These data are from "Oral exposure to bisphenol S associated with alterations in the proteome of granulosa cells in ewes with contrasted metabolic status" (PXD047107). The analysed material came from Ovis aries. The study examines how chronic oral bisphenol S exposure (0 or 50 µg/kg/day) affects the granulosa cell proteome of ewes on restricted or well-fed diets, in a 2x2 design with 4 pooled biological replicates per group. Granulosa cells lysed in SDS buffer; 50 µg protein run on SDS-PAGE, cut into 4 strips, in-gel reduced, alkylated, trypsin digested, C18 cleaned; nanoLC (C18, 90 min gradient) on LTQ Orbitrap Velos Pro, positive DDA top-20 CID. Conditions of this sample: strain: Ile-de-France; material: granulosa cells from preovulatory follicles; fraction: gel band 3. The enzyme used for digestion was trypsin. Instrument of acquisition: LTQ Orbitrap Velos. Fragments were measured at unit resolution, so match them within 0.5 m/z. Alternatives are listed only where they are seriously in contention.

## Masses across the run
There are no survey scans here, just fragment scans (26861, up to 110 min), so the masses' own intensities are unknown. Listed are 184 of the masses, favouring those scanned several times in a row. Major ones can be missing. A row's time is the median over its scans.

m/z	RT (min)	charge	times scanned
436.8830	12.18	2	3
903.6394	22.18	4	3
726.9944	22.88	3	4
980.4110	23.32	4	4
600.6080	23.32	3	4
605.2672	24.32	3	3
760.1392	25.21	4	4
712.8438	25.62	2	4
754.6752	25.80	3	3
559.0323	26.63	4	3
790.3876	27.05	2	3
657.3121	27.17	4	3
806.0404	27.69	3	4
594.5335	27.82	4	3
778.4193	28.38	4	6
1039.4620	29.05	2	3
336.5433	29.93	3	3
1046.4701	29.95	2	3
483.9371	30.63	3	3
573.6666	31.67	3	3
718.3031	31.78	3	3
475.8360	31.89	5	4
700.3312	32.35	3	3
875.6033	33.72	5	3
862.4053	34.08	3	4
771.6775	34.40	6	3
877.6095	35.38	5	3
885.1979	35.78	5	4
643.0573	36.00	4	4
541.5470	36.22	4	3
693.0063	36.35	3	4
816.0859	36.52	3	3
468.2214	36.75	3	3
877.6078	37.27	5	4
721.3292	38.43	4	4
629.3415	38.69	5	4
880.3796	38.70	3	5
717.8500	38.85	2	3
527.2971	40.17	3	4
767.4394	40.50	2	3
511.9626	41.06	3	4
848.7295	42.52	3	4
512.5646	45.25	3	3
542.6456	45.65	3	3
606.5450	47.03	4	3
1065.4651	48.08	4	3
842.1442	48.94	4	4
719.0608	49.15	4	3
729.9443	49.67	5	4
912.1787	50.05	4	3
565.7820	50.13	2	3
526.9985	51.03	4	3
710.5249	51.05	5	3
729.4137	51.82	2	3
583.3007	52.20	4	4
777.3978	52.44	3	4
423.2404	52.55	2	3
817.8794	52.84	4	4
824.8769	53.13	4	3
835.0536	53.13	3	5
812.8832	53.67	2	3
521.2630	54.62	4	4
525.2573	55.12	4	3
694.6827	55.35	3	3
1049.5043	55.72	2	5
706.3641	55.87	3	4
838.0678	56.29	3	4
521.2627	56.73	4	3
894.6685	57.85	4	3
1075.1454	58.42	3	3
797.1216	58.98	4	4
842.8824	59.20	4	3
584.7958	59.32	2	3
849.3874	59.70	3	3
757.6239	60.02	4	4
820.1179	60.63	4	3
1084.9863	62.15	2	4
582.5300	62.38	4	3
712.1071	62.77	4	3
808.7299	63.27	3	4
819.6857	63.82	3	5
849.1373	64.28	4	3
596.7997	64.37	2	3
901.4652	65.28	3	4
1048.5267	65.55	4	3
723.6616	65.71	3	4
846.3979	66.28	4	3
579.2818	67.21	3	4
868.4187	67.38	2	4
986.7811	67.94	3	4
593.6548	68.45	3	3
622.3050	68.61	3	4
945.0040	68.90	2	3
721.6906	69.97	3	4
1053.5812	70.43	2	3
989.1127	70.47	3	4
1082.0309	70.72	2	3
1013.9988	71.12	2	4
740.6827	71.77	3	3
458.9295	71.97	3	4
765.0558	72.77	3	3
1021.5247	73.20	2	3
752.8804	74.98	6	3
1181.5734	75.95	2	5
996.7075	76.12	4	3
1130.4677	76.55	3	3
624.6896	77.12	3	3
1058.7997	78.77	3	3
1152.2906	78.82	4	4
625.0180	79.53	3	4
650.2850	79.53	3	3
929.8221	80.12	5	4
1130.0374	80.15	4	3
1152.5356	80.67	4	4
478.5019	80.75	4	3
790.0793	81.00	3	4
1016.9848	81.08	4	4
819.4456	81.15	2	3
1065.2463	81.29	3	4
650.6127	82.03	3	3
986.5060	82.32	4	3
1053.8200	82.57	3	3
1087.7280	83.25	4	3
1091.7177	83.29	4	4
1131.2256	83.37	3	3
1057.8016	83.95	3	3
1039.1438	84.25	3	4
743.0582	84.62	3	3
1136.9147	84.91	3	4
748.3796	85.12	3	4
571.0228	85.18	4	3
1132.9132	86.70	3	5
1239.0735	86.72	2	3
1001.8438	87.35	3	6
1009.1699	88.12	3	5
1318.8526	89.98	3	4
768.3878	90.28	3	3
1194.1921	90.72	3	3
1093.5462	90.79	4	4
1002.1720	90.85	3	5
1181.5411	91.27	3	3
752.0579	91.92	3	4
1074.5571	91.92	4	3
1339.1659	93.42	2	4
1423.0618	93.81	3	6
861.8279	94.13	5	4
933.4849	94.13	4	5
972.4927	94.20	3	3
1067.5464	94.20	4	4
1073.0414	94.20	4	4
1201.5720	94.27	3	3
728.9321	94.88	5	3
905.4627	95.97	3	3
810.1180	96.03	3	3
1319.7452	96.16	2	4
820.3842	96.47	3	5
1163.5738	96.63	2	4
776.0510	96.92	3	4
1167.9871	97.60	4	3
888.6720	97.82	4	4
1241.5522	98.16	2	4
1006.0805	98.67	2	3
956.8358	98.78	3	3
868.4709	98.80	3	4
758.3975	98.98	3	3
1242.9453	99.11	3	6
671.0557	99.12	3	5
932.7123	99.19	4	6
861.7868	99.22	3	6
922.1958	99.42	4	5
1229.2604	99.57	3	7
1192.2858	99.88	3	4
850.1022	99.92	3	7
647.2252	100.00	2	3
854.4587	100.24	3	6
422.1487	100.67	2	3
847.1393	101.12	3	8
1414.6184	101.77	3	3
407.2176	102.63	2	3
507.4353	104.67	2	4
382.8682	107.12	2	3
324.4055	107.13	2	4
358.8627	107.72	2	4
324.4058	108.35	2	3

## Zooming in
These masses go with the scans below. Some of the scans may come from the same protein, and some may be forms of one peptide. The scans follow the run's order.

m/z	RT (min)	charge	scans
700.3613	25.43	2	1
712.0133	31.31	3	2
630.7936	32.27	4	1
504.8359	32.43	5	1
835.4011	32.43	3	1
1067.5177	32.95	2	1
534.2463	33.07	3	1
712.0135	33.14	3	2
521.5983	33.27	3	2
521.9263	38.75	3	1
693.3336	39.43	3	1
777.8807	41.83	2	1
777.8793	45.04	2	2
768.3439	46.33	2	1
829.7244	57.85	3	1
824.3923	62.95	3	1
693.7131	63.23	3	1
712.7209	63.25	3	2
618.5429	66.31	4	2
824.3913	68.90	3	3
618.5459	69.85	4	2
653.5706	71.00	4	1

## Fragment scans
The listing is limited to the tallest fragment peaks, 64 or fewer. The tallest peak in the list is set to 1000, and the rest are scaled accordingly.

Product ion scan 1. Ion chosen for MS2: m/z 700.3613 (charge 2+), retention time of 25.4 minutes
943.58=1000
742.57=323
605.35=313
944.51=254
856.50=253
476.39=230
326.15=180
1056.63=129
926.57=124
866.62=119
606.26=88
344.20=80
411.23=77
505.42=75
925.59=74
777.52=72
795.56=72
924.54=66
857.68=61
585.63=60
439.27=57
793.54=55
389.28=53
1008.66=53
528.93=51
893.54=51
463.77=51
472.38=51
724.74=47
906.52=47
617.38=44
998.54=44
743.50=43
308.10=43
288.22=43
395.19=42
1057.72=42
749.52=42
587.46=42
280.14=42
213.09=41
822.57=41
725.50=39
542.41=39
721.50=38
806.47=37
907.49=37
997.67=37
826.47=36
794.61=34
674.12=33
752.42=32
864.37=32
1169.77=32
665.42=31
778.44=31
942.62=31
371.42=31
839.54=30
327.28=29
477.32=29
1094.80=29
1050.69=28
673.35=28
Assigned peaks:
288.22: y2 +IR
389.28: y3 +T
476.39: y4 +S
605.35: y5 +E
742.57: y6 +H
856.50: y7 +N
943.58: y8 +S
472.38: y8^2+
1056.63: y9 +I
528.93: y9^2+
1169.77: y10 +L
344.20: b3 +ETL
795.56: b7
924.54: b8 +E
371.42: y3-18
587.46: y5-18
839.54: y7-17
925.59: y8-18
926.57: y8-17
213.09: b2-18
326.15: b3-18
439.27: b4-18
777.52: b7-18
906.52: b8-18
477.32: y4 iso1
606.26: y5 iso1
743.50: y6 iso1
857.68: y7 iso1
944.51: y8 iso1
1057.72: y9 iso1
Rank 1: ETLISNHESTIR - near certain
From: Fibrinogen gamma chain (FGG, A0AC11BYL8)

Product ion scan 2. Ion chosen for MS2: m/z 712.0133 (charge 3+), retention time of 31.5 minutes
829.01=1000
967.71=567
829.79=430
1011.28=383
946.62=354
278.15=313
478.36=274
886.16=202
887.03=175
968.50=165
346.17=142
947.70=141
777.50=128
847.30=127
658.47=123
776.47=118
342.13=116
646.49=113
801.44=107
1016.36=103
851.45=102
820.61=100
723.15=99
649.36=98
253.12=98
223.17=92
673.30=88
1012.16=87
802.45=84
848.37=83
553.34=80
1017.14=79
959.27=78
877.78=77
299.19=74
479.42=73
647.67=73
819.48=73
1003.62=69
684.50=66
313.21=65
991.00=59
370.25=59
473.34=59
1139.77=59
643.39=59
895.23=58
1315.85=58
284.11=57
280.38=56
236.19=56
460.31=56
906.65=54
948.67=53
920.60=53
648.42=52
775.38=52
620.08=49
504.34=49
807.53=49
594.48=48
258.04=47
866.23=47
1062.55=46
Assigned peaks:
946.62: y9
1315.85: y12 +PSK[Carbamidomethyl]
658.47: y12^2+
723.15: y13^2+ +E
829.01: y15^2+ +PD
886.16: y16^2+ +N
967.71: y17^2+ +Y
1011.28: y18^2+ +S
478.36: b4
819.48: b7 +PDE
1003.62: b9 +PS
643.39: b11^2+ +K[Carbamidomethyl]P
649.36: y12-18^2+
346.17: b3-18
460.31: b4-18
673.30: b6-17
801.44: b7-18
479.42: b4 iso1
947.70: y9 iso1
Rank 1: ISYNPDEPSK[Carbamidomethyl]PSNIESATK - very likely
From: Fibrinogen gamma chain (FGG, A0AC11BYL8)

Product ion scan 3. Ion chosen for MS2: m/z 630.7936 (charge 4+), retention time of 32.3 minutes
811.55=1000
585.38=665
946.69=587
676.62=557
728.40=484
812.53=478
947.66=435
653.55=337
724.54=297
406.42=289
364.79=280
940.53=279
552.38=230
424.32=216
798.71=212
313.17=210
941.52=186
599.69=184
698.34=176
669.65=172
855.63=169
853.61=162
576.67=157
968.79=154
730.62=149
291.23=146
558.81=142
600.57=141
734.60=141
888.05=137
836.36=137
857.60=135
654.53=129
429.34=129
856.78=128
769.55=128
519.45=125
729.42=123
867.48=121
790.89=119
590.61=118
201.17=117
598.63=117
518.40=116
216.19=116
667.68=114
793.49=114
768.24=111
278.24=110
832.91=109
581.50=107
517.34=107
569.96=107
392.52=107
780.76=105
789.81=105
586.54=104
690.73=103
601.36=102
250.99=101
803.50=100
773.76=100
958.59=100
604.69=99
Assigned peaks:
424.32: y3 +NYK
552.38: y4 +K
653.55: y5 +T
724.54: y6 +A
811.55: y7 +S
940.53: y8 +E
676.62: y12^2+
201.17: b2 +IS
728.40: b6
585.38: b10^2+
734.60: b13^2+ +PSN
790.89: b14^2+ +I
855.63: b15^2+ +E
793.49: y7-18
654.53: y5 iso1
729.42: b6 iso1
812.53: y7 iso1
941.52: y8 iso1
Rank 1: ISYNPDEPSKPSNIESATKNYK, carrying a calcium ion in place of two protons (+37.947 Da) at an undetermined site - very likely
From: Fibrinogen gamma chain (FGG, A0AC11BYL8)

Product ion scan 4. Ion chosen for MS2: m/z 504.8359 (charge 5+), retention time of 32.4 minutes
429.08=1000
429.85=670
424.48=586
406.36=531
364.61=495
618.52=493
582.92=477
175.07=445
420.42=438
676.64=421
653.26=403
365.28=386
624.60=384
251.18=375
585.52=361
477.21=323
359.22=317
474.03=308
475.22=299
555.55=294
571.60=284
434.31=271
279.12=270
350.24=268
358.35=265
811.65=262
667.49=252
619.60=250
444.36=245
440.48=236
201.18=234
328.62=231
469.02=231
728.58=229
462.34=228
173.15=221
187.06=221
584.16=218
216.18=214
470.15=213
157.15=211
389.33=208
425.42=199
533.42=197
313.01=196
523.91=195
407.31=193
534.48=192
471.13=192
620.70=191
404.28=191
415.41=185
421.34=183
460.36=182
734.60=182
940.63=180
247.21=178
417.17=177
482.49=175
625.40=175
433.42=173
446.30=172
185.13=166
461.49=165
Same neutral mass as scan 3, at another charge and at about the same time. Recurring here: that scan's b6, b10^2+, b13^2+, y3, y5, y7, y8 and y12^2+.
Assigned peaks:
424.48: y3 +NYK
653.26: y5 +TK
811.65: y7 +SA
940.63: y8 +E
676.64: y12^2+
201.18: b2 +IS
728.58: b6
585.52: b10^2+
734.60: b13^2+ +PSN
460.36: b4-18
406.36: y3-18 or y7^2+
425.42: y3 iso1
Rank 1: ISYNPDEPSKPSNIESATKNYK, carrying a calcium ion in place of two protons (+37.947 Da) at an undetermined site - very likely
From: Fibrinogen gamma chain (FGG, A0AC11BYL8)

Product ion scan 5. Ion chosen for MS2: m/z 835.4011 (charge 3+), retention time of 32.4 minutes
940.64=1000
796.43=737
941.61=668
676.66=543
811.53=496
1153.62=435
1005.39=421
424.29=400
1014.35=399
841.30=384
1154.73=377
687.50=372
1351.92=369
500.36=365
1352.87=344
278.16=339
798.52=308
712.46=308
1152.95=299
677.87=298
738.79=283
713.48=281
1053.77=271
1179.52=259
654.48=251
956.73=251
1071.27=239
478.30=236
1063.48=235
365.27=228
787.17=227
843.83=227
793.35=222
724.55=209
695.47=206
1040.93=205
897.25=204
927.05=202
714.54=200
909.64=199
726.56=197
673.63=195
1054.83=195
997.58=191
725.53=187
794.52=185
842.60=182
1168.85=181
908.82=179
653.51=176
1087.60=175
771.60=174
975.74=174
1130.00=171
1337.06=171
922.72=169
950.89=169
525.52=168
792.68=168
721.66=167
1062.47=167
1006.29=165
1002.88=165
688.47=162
Against scan 4, this peptide measures about 15.96 Da lighter. The peaks in common include scan 4's y3, y5, y7 and y8. Moved by the same mass, divided by the ion's charge: that scan's b6 to 712.46, b13^2+ to 726.56.
Assigned peaks:
424.29: y3 +NYK
653.51: y5 +TK
724.55: y6 +A
811.53: y7 +S
940.64: y8 +E
1053.77: y9 +I
1351.92: y12 +PSN
897.25: y16^2+
1014.35: y18^2+ +PD[Cation:Na]
1071.27: y19^2+ +N
1152.95: y20^2+ +Y
478.30: b4
712.46: b6 +PD[Cation:Na]
841.30: b7 +E
1153.62: b10 +PSK
726.56: b13^2+ +PSN
1179.52: b21^2+
787.17: b21^3+
695.47: b6-17
997.58: a9
676.66: y12^2+ or y18^3+
941.61: y8 iso1
1054.83: y9 iso1
1154.73: b10 iso1
1352.87: y12 iso1
Rank 1: ISYNPDEPSKPSNIESATKNYK with a sodium ion in place of a proton (+21.982 Da) (unlocalised) - very likely
From: Fibrinogen gamma chain (FGG, A0AC11BYL8)

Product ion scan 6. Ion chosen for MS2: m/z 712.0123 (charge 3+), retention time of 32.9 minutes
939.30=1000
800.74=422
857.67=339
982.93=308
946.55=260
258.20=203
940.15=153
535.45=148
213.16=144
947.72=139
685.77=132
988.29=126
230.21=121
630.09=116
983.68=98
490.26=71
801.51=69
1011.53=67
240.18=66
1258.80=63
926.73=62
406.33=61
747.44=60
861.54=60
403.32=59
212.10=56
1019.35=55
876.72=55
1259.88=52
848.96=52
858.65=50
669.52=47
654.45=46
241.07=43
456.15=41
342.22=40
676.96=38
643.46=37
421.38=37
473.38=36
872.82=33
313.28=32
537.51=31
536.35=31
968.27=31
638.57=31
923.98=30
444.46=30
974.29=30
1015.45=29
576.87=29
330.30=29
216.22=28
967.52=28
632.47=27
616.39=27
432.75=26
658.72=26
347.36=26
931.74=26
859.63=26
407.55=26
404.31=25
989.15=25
Assigned peaks:
406.33: y4
535.45: y5 +E
946.55: y9
1258.80: y12 +PSK
630.09: y12^2+
857.67: y16^2+
939.30: y17^2+ +Y
982.93: y18^2+ +S
258.20: b2 +[Carbamidomethyl]-IS
421.38: b3 +Y
632.47: b5 +NP
747.44: b6 +D
643.46: b11^2+
240.18: b2-18
403.32: b3-18
230.21: a2 or y2-18
685.77: y13-18^2+ or y13-17^2+
800.74: y15^2+ or b14^2+
536.35: y5 iso1
947.72: y9 iso1
1259.88: y12 iso1
Rank 1: [Carbamidomethyl]-ISYNPDEPSKPSNIESATK - very likely
From: Fibrinogen gamma chain (FGG, A0AC11BYL8)

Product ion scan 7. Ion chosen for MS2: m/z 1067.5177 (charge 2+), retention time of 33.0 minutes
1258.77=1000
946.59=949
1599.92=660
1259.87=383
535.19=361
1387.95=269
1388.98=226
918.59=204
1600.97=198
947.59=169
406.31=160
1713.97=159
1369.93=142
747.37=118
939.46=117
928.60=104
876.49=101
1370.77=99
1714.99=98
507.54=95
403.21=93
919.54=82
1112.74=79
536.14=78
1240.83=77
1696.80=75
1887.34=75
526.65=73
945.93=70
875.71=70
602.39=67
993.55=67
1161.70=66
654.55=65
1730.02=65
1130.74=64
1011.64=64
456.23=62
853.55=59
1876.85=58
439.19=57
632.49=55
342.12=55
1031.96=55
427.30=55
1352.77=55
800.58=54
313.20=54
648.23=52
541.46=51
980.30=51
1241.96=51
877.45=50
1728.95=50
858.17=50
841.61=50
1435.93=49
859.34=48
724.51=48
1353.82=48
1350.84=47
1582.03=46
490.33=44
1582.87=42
The same neutral mass as scan 6, in a different charge state and at about the same time. The peaks in common include that scan's b5, b6, y4, y9 and y12.
Assigned peaks:
406.31: y4
946.59: y9
1161.70: y11 +SK
1258.77: y12 +P
1387.95: y13 +E
1599.92: y15 +PD
1713.97: y16 +N
1876.85: y17 +Y
632.49: b5
747.37: b6 +D
876.49: b7 +E
1728.95: b15
928.60: y9-18
1240.83: y12-18
1696.80: y16-17
403.21: b3-18
535.19: y5 or b4
877.45: b7 iso1
947.59: y9 iso1
1241.96: y12-18 iso1
1259.87: y12 iso1
1388.98: y13 iso1
1600.97: y15 iso1
1714.99: y16 iso1
1730.02: b15 iso1
Rank 1: [Carbamidomethyl]-ISYNPDEPSKPSNIESATK - toss-up
From: Fibrinogen gamma chain (FGG, A0AC11BYL8), if the peptide is right

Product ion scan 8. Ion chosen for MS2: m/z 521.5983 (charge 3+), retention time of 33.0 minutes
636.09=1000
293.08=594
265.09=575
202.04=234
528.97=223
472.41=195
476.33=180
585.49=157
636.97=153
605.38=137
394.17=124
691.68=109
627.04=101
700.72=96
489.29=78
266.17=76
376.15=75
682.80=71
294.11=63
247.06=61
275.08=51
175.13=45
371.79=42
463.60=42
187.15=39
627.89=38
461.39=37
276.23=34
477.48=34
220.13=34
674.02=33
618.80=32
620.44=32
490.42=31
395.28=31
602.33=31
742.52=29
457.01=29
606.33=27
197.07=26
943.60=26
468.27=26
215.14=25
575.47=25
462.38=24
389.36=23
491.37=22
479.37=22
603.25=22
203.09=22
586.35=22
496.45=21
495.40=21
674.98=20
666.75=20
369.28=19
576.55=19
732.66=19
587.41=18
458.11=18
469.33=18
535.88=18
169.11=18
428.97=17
Relative to scan 1, the neutral mass is about 163.07 Da heavier. The peaks in common include scan 1's y3, y4, y5, y6, y8, y8^2+ and y9^2+.
Assigned peaks:
175.13: y1 +R
389.36: y3 +TI
476.33: y4 +S
605.38: y5 +E
742.52: y6 +H
371.79: y6^2+
943.60: y8 +SN
472.41: y8^2+
528.97: y9^2+ +I
585.49: y10^2+ +L
636.09: y11^2+ +T
700.72: y12^2+ +E
293.08: b2 +YE
394.17: b3 +T
620.44: b5 +LI
627.04: y11-18^2+
275.08: b2-18
376.15: b3-18
489.29: b4-18
602.33: b5-18
265.09: a2
691.68: y12-18^2+ or y12-17^2+
395.28: b3 iso1
477.48: y4 iso1
490.42: b4-18 iso1
606.33: y5 iso1
Rank 1: YETLISNHESTIR - near certain
From: Fibrinogen gamma chain (FGG, A0AC11BYL8)

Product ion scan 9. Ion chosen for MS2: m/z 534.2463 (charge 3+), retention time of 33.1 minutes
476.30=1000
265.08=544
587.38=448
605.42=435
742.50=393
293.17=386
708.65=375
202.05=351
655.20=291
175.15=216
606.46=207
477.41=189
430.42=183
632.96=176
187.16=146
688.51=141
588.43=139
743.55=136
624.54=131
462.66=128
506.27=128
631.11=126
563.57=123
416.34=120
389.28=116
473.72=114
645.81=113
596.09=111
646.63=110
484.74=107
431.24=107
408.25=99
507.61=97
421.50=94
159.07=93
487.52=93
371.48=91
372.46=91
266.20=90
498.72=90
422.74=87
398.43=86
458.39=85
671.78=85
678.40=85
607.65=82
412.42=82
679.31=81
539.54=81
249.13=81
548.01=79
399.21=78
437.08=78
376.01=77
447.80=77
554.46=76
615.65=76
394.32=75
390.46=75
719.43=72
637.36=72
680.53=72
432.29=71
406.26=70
Assigned peaks: none made
Rank 1: unknown

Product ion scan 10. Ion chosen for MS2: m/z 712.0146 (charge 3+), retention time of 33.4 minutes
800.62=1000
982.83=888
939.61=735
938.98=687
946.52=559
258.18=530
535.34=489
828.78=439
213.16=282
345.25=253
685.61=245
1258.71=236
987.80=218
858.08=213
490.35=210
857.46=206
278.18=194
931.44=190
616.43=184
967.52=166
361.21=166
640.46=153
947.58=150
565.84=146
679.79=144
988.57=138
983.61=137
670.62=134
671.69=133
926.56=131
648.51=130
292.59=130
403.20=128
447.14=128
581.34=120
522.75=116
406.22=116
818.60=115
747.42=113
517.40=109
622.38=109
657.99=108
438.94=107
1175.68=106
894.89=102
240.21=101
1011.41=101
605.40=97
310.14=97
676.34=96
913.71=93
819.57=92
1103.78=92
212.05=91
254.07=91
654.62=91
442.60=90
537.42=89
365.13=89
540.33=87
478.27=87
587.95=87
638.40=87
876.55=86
The same precursor as scan 6. Shared peaks include that scan's b2, b6, y4, y9, y12, y16^2+, y17^2+ and y18^2+.
Assigned peaks:
406.22: y4
648.51: y6 +IE
946.52: y9 +PSN
581.34: y11^2+ +SK
1258.71: y12 +P
857.46: y16^2+
938.98: y17^2+ +Y
982.83: y18^2+ +S
258.18: b2 +[Carbamidomethyl]-IS
747.42: b6
876.55: b7 +E
240.21: b2-18
403.20: b3-18
535.34: y5 or b4
800.62: y15^2+ or b14^2+
947.58: y9 iso1
Rank 1: [Carbamidomethyl]-ISYNPDEPSKPSNIESATK - likely
From: Fibrinogen gamma chain (FGG, A0AC11BYL8), if the peptide is right

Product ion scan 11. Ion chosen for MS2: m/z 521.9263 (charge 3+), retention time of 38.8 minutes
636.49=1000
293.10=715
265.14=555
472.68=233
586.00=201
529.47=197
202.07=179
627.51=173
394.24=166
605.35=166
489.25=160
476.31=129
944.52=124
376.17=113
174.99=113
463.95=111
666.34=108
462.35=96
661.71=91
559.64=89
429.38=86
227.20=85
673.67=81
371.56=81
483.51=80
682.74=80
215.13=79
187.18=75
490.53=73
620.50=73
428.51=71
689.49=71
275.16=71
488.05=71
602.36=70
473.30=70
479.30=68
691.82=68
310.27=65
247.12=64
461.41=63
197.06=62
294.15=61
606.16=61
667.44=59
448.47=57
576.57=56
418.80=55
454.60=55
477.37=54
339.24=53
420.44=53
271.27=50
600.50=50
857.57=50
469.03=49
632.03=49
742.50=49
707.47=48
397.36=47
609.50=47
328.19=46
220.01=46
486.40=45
Against scan 8, the neutral mass is about 0.98 Da heavier. Recurring here: that scan's y1, y4, y5, y6, y6^2+, y8^2+, y9^2+ and y11^2+.
Assigned peaks:
174.99: y1 +R
476.31: y4 +STI
605.35: y5 +E
742.50: y6 +H
371.56: y6^2+
857.57: y7 +N[Deamidated]
429.38: y7^2+
944.52: y8 +S
472.68: y8^2+
529.47: y9^2+ +I
586.00: y10^2+ +L
636.49: y11^2+ +T
293.10: b2 +YE
394.24: b3 +T
620.50: b5 +LI
707.47: b6 +S
627.51: y11-18^2+
275.16: b2-18
376.17: b3-18
489.25: b4-18
602.36: b5-18
265.14: a2
479.30: a4
477.37: y4 iso1
606.16: y5 iso1
Rank 1: YETLISN[Deamidated]HESTIR - near certain
From: Fibrinogen gamma chain (FGG, A0AC11BYL8)

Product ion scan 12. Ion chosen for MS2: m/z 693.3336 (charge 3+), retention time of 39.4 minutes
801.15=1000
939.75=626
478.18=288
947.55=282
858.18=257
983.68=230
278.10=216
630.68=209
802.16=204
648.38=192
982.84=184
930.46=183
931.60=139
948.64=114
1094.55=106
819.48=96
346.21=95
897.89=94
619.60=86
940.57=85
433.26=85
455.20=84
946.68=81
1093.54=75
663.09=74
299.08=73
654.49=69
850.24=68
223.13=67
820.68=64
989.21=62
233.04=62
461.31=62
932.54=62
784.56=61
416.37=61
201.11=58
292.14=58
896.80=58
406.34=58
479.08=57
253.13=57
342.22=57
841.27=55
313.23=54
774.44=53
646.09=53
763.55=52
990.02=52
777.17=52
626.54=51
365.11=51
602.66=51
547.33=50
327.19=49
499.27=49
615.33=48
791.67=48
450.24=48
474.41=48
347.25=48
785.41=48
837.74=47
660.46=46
Relative to scan 6, the neutral mass is about 56.04 Da lighter. Recurring here: scan 6's y4, y17^2+ and y18^2+.
Assigned peaks:
406.34: y4
648.38: y6 +IE
947.55: y9 +PSN[Deamidated]
474.41: y9^2+
630.68: y12^2+ +PSK
801.15: y15^2+ +PDE
858.18: y16^2+ +N
939.75: y17^2+ +Y
982.84: y18^2+ +S
201.11: b2 +IS
478.18: b4 +YN
819.48: b7 +PDE
346.21: b3-18
461.31: b4-17
930.46: y17-18^2+ or y9-17
479.08: b4 iso1
820.68: b7 iso1
948.64: y9 iso1
Rank 1: ISYNPDEPSKPSN[Deamidated]IESATK - near certain
From: Fibrinogen gamma chain (FGG, A0AC11BYL8)

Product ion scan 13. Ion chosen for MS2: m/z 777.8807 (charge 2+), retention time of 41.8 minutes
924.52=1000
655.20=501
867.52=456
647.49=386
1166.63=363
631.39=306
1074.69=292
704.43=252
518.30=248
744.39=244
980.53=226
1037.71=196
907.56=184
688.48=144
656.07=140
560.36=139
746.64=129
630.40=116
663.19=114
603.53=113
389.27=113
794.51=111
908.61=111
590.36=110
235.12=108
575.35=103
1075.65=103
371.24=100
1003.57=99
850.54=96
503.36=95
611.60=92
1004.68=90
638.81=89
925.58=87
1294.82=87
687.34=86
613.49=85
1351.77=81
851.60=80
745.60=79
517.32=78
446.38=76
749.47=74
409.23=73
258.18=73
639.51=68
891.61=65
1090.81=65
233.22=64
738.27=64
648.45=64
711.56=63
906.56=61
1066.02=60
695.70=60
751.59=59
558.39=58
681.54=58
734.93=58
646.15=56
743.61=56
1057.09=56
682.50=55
Assigned peaks: none made
Rank 1: unknown

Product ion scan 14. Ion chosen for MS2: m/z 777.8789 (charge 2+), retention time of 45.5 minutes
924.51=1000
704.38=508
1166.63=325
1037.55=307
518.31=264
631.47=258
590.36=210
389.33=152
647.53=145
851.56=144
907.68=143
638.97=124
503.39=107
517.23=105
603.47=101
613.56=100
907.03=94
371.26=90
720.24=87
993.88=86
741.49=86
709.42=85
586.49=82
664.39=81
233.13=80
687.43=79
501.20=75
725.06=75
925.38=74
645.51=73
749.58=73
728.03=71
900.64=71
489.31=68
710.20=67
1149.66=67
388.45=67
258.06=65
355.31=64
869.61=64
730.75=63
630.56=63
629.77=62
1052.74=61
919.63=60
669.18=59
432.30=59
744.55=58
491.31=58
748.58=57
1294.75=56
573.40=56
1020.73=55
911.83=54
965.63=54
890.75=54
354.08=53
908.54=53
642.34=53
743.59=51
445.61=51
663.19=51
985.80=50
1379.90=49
Assigned peaks: none made
Rank 1: unknown

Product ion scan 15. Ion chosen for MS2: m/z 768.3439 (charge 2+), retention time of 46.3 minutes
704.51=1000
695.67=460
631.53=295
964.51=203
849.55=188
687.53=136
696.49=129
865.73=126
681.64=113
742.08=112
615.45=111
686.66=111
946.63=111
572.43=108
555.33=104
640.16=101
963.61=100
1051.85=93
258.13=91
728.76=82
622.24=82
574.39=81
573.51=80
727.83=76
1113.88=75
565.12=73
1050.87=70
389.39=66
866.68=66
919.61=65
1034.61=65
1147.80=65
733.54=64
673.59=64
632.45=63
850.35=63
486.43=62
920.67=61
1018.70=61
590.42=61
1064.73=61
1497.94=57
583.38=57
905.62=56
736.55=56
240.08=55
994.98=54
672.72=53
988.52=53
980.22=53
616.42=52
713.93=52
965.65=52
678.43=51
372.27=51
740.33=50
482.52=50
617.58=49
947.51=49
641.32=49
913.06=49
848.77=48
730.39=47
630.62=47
Assigned peaks: none made
Rank 1: unidentified

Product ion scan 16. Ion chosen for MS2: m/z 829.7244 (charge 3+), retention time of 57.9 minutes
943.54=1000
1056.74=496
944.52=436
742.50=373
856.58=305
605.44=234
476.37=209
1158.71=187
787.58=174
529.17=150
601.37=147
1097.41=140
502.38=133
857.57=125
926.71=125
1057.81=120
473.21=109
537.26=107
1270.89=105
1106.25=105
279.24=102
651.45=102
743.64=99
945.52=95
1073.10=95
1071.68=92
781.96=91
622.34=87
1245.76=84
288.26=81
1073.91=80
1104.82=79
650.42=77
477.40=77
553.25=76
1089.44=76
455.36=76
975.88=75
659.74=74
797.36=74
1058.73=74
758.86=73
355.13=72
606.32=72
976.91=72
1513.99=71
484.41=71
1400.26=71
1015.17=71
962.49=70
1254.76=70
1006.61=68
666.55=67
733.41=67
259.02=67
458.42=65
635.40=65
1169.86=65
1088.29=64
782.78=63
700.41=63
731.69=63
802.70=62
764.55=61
Compared with scan 8, this peptide measures about 924.38 Da heavier. Recurring here: that scan's y4, y5, y6, y8 and y9^2+.
Assigned peaks:
288.26: y2 +IR
476.37: y4 +ST
605.44: y5 +E
742.50: y6 +H
856.58: y7 +N
943.54: y8 +S
1056.74: y9 +I
529.17: y9^2+
1169.86: y10 +L
1270.89: y11 +T
781.96: y13^2+ +YE
279.24: b2 +M[Oxidation]M
537.26: b4 +EE
650.42: b5 +I
797.36: b6 +M[Oxidation]
1006.61: b16^2+
458.42: y4-18
622.34: a5
477.40: y4 iso1
606.32: y5 iso1
743.64: y6 iso1
857.57: y7 iso1
944.52: y8 iso1
1057.81: y9 iso1
Rank 1: M[Oxidation]MEEIM[Oxidation]KYETLISNHESTIR - toss-up; MM[Oxidation]EEIM[Oxidation]KYETLISNHESTIR - toss-up
From: Fibrinogen gamma chain (FGG, A0AC11BYL8)

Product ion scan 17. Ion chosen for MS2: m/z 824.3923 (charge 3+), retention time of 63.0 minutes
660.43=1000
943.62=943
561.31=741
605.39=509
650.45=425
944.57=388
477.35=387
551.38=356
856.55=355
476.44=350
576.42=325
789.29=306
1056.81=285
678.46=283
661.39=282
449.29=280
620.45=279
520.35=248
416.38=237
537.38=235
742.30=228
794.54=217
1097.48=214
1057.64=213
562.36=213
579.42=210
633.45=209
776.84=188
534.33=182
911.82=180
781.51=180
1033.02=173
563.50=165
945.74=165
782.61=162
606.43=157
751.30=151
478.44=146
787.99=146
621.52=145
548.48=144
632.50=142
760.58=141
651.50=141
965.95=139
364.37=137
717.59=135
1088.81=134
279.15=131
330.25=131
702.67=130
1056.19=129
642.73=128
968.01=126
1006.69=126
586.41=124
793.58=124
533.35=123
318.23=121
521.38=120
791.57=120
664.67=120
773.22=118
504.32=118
Against scan 8, this peptide measures about 908.38 Da heavier. The peaks in common include that scan's y4, y5 and y8.
Assigned peaks:
476.44: y4
605.39: y5 +E
856.55: y7 +NH
943.62: y8 +S
1056.81: y9 +I
911.82: y15^2+
968.01: y16^2+ +I
1097.48: y18^2+ +EE
279.15: b2 +M[Oxidation]M
537.38: b4 +EE
650.45: b5 +I
781.51: b6 +M
1033.02: y17^2+ or b17-18^2+
606.43: y5 iso1
651.50: b5 iso1
944.57: y8 iso1
1057.64: y9 iso1
Rank 1: M[Oxidation]MEEIMKYETLISNHESTIR - likely; MM[Oxidation]EEIMKYETLISNHESTIR - long shot
From: Fibrinogen gamma chain (FGG, A0AC11BYL8)

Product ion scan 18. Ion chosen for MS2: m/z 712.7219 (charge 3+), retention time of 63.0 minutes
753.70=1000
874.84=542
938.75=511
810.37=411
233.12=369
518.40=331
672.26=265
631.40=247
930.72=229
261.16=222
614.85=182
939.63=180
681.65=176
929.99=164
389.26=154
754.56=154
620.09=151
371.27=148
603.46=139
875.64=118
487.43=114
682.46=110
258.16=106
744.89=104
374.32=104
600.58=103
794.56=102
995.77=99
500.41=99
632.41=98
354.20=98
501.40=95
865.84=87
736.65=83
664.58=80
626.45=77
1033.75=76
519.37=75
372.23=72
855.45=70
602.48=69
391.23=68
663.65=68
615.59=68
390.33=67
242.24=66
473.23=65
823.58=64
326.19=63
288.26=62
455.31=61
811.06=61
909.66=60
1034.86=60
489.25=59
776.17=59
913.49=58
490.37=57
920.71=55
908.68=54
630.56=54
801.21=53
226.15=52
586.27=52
Assigned peaks:
374.32: y3 +NLK
487.43: y4 +I
600.58: y5 +I
913.49: y7 +QK[Carbamidomethyl]
614.85: y10^2+ +SNN
672.26: y11^2+ +N
753.70: y12^2+ +Y
810.37: y13^2+ +I
874.84: y14^2+ +E
938.75: y15^2+ +Q
261.16: b2 +FL
389.26: b3 +Q
518.40: b4 +E
631.40: b5 +I
794.56: b6 +Y
995.77: b16^2+
242.24: y2-18
371.27: b3-18
489.25: b8-18^2+
233.12: a2
603.46: a5 or b10-18^2+
519.37: b4 iso1
632.41: b5 iso1
Rank 1: FLQEIYNSNNQK[Carbamidomethyl]IINLK - likely
From: Fibrinogen gamma chain (FGG, A0AC11BYL8), if the peptide is right

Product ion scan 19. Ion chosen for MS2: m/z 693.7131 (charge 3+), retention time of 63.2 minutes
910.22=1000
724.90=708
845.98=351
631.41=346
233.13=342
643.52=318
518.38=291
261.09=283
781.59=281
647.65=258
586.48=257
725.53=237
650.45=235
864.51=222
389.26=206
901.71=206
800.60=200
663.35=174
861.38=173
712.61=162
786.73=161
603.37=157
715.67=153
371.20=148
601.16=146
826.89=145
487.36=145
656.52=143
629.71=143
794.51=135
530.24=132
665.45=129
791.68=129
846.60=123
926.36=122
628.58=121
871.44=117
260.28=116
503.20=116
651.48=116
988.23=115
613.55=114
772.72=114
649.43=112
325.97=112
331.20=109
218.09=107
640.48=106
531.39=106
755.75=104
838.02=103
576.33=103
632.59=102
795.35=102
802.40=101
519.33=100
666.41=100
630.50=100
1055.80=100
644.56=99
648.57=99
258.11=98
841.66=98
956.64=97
Assigned peaks:
260.28: y2 +LK
487.36: y4 +IN
586.48: y10^2+
643.52: y11^2+ +N
724.90: y12^2+ +Y
781.59: y13^2+ +I
845.98: y14^2+ +E
910.22: y15^2+ +Q
261.09: b2 +FL
389.26: b3 +Q
518.38: b4 +E
631.41: b5 +I
794.51: b6 +Y
371.20: b3-18
233.13: a2
603.37: b10-18^2+ or a5
519.33: b4 iso1
632.59: b5 iso1
Rank 1: FLQEIYNSNNQKIINLK - near certain
From: Fibrinogen gamma chain (FGG, A0AC11BYL8)

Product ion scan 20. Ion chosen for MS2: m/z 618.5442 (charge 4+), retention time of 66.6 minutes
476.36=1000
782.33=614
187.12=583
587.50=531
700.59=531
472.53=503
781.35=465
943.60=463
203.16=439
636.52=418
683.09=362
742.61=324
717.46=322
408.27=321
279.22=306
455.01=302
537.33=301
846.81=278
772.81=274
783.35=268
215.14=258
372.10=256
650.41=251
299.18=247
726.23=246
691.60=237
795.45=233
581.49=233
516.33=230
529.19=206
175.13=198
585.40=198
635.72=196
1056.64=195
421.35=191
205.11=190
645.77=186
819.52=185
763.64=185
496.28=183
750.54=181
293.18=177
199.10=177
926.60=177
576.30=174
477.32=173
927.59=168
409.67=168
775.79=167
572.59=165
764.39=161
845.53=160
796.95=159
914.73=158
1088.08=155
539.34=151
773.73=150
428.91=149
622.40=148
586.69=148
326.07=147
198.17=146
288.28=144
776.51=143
Against scan 8, this peptide measures about 908.37 Da heavier. The peaks in common include that scan's y1, y4, y6, y8, y8^2+, y10^2+ and y12^2+.
Assigned peaks:
175.13: y1 +R
288.28: y2 +I
476.36: y4 +ST
742.61: y6 +HE
428.91: y7^2+ +N
943.60: y8 +S
472.53: y8^2+
1056.64: y9 +I
585.40: y10^2+ +L
700.59: y12^2+ +ET
782.33: y13^2+ +Y
775.79: y19^3+
279.22: b2 +M[Oxidation]M
408.27: b3 +E
537.33: b4 +E
650.41: b5 +I
781.35: b6 +M
926.60: y8-17
691.60: y12-18^2+
622.40: a5
477.32: y4 iso1
Rank 1: M[Oxidation]MEEIMKYETLISNHESTIR - likely; MM[Oxidation]EEIMKYETLISNHESTIR - long shot
From: Fibrinogen gamma chain (FGG, A0AC11BYL8)

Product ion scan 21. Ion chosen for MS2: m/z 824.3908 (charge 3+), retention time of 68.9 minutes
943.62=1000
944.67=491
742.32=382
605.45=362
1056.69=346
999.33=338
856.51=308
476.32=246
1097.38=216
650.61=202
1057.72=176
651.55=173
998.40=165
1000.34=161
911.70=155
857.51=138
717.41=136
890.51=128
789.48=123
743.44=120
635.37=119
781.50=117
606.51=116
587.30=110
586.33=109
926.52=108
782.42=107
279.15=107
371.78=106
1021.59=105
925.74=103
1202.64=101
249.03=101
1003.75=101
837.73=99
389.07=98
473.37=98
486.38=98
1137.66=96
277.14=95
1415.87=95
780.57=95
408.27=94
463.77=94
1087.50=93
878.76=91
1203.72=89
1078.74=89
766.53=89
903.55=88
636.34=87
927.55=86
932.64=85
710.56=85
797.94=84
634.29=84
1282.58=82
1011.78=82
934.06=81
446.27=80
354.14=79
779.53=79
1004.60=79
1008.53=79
Relative to scan 8, the neutral mass is about 908.38 Da heavier. The peaks in common include scan 8's y4, y5, y6, y6^2+ and y8.
Assigned peaks:
476.32: y4
605.45: y5 +E
742.32: y6 +H
371.78: y6^2+
856.51: y7 +N
943.62: y8 +S
1056.69: y9 +I
911.70: y15^2+
1097.38: y18^2+ +EEI
279.15: b2 +M[Oxidation]M
408.27: b3 +E
781.50: b6 +EIM
1415.87: b11
934.06: b15^2+
926.52: y8-17
446.27: b7-18^2+
606.51: y5 iso1
743.44: y6 iso1
857.51: y7 iso1
944.67: y8 iso1
1057.72: y9 iso1
Rank 1: M[Oxidation]MEEIMKYETLISNHESTIR - toss-up; MM[Oxidation]EEIMKYETLISNHESTIR - toss-up
From: Fibrinogen gamma chain (FGG, A0AC11BYL8)

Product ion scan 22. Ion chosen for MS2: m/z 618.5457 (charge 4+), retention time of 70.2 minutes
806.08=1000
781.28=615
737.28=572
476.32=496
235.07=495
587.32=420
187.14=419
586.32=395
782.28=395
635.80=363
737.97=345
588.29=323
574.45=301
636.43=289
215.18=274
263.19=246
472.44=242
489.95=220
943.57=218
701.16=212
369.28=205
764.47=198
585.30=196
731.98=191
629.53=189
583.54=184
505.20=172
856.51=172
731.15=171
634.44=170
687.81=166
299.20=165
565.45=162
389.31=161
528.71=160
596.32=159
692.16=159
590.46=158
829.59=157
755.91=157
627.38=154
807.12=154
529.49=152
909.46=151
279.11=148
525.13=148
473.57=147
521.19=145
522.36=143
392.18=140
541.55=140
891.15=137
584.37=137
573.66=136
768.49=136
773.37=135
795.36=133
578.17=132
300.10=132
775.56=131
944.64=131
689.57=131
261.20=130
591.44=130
Compared with scan 8, the neutral mass is about 908.38 Da heavier. Shared peaks include that scan's y3, y4, y8, y8^2+, y10^2+ and y11^2+.
Assigned peaks:
389.31: y3 +TIR
476.32: y4 +S
856.51: y7 +NHE
943.57: y8 +S
472.44: y8^2+
585.30: y10^2+ +LI
635.80: y11^2+ +T
737.28: y18^3+
263.19: b2 +MM
392.18: b3 +E
521.19: b4 +E
634.44: b5 +I
781.28: b6 +M[Oxidation]
909.46: b7 +K
235.07: a2
782.28: b6 iso1
944.64: y8 iso1
Rank 1: MMEEIM[Oxidation]KYETLISNHESTIR - very likely
From: Fibrinogen gamma chain (FGG, A0AC11BYL8)

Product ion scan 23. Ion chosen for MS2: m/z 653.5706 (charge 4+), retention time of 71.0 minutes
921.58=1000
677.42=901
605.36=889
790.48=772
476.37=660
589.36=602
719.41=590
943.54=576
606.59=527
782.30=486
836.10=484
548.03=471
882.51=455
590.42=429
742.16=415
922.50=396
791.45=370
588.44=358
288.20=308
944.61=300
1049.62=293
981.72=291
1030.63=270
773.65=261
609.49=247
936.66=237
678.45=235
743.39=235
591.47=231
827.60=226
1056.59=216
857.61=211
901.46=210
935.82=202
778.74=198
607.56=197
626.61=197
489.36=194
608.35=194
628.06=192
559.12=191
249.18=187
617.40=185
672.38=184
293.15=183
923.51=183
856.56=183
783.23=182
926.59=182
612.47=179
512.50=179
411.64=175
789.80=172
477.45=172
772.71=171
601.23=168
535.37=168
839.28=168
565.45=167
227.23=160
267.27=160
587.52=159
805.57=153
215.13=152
Compared with scan 8, the neutral mass is about 1048.48 Da heavier. Recurring here: that scan's y4, y5 and y8.
Assigned peaks:
476.37: y4
605.36: y5 +E
856.56: y7 +NH
943.54: y8 +S
1056.59: y9 +I
782.30: y13^2+
677.42: b5
790.48: b6 +I
921.58: b7 +M
1049.62: b8 +K
778.74: b12^2+
935.82: b15^2+ +ISN
288.20: b2 or y2
926.59: b15-18^2+ or y8-17
477.45: y4 iso1
678.45: b5 iso1
791.45: b6 iso1
922.50: b7 iso1
944.61: y8 iso1
Rank 1: RMMEEIMKYETLISNHESTIR - near certain
From: Fibrinogen gamma chain (FGG, A0AC11BYL8)

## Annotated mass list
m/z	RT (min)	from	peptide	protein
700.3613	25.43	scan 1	ETLISNHESTIR	FGG
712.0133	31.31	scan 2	ISYNPDEPSK[Carbamidomethyl]PSNIESATK	FGG
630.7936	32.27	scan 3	ISYNPDEPSKPSNIESATKNYK plus a calcium ion in place of two protons (+37.947 Da), site not determined	FGG
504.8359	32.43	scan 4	ISYNPDEPSKPSNIESATKNYK and a calcium ion in place of two protons (+37.947 Da), position not fixed by the fragments	FGG
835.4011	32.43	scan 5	ISYNPDEPSKPSNIESATKNYK with a sodium ion in place of a proton (+21.982 Da) (unlocalised)	FGG
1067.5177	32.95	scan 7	[Carbamidomethyl]-ISYNPDEPSKPSNIESATK (uncertain)	FGG, if the peptide is right
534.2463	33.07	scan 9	unknown	-
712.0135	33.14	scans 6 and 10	[Carbamidomethyl]-ISYNPDEPSKPSNIESATK	FGG
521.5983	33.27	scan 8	YETLISNHESTIR	FGG
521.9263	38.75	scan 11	YETLISN[Deamidated]HESTIR	FGG
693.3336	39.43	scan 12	ISYNPDEPSKPSN[Deamidated]IESATK	FGG
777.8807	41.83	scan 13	unknown	-
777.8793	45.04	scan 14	unknown	-
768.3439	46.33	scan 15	unknown	-
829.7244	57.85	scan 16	M[Oxidation]MEEIM[Oxidation]KYETLISNHESTIR (site uncertain)	FGG
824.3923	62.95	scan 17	M[Oxidation]MEEIMKYETLISNHESTIR (site uncertain)	FGG
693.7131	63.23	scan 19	FLQEIYNSNNQKIINLK	FGG
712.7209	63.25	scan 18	FLQEIYNSNNQK[Carbamidomethyl]IINLK (uncertain)	FGG, if the peptide is right
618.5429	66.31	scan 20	M[Oxidation]MEEIMKYETLISNHESTIR (site uncertain)	FGG
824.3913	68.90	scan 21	M[Oxidation]MEEIMKYETLISNHESTIR (site uncertain)	FGG
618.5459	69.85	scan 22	MMEEIM[Oxidation]KYETLISNHESTIR	FGG
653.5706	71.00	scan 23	RMMEEIMKYETLISNHESTIR	FGG

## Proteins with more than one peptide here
- Scans 1, 2, 3, 4, 5, 6, 8, 11, 12, 16, 17, 19, 20, 21, 22 and 23: 7 peptides of Fibrinogen gamma chain (FGG, A0AC11BYL8). These scans cover residues 90-149 of its 434 residues. Scans 7, 10 and 18 may belong here too.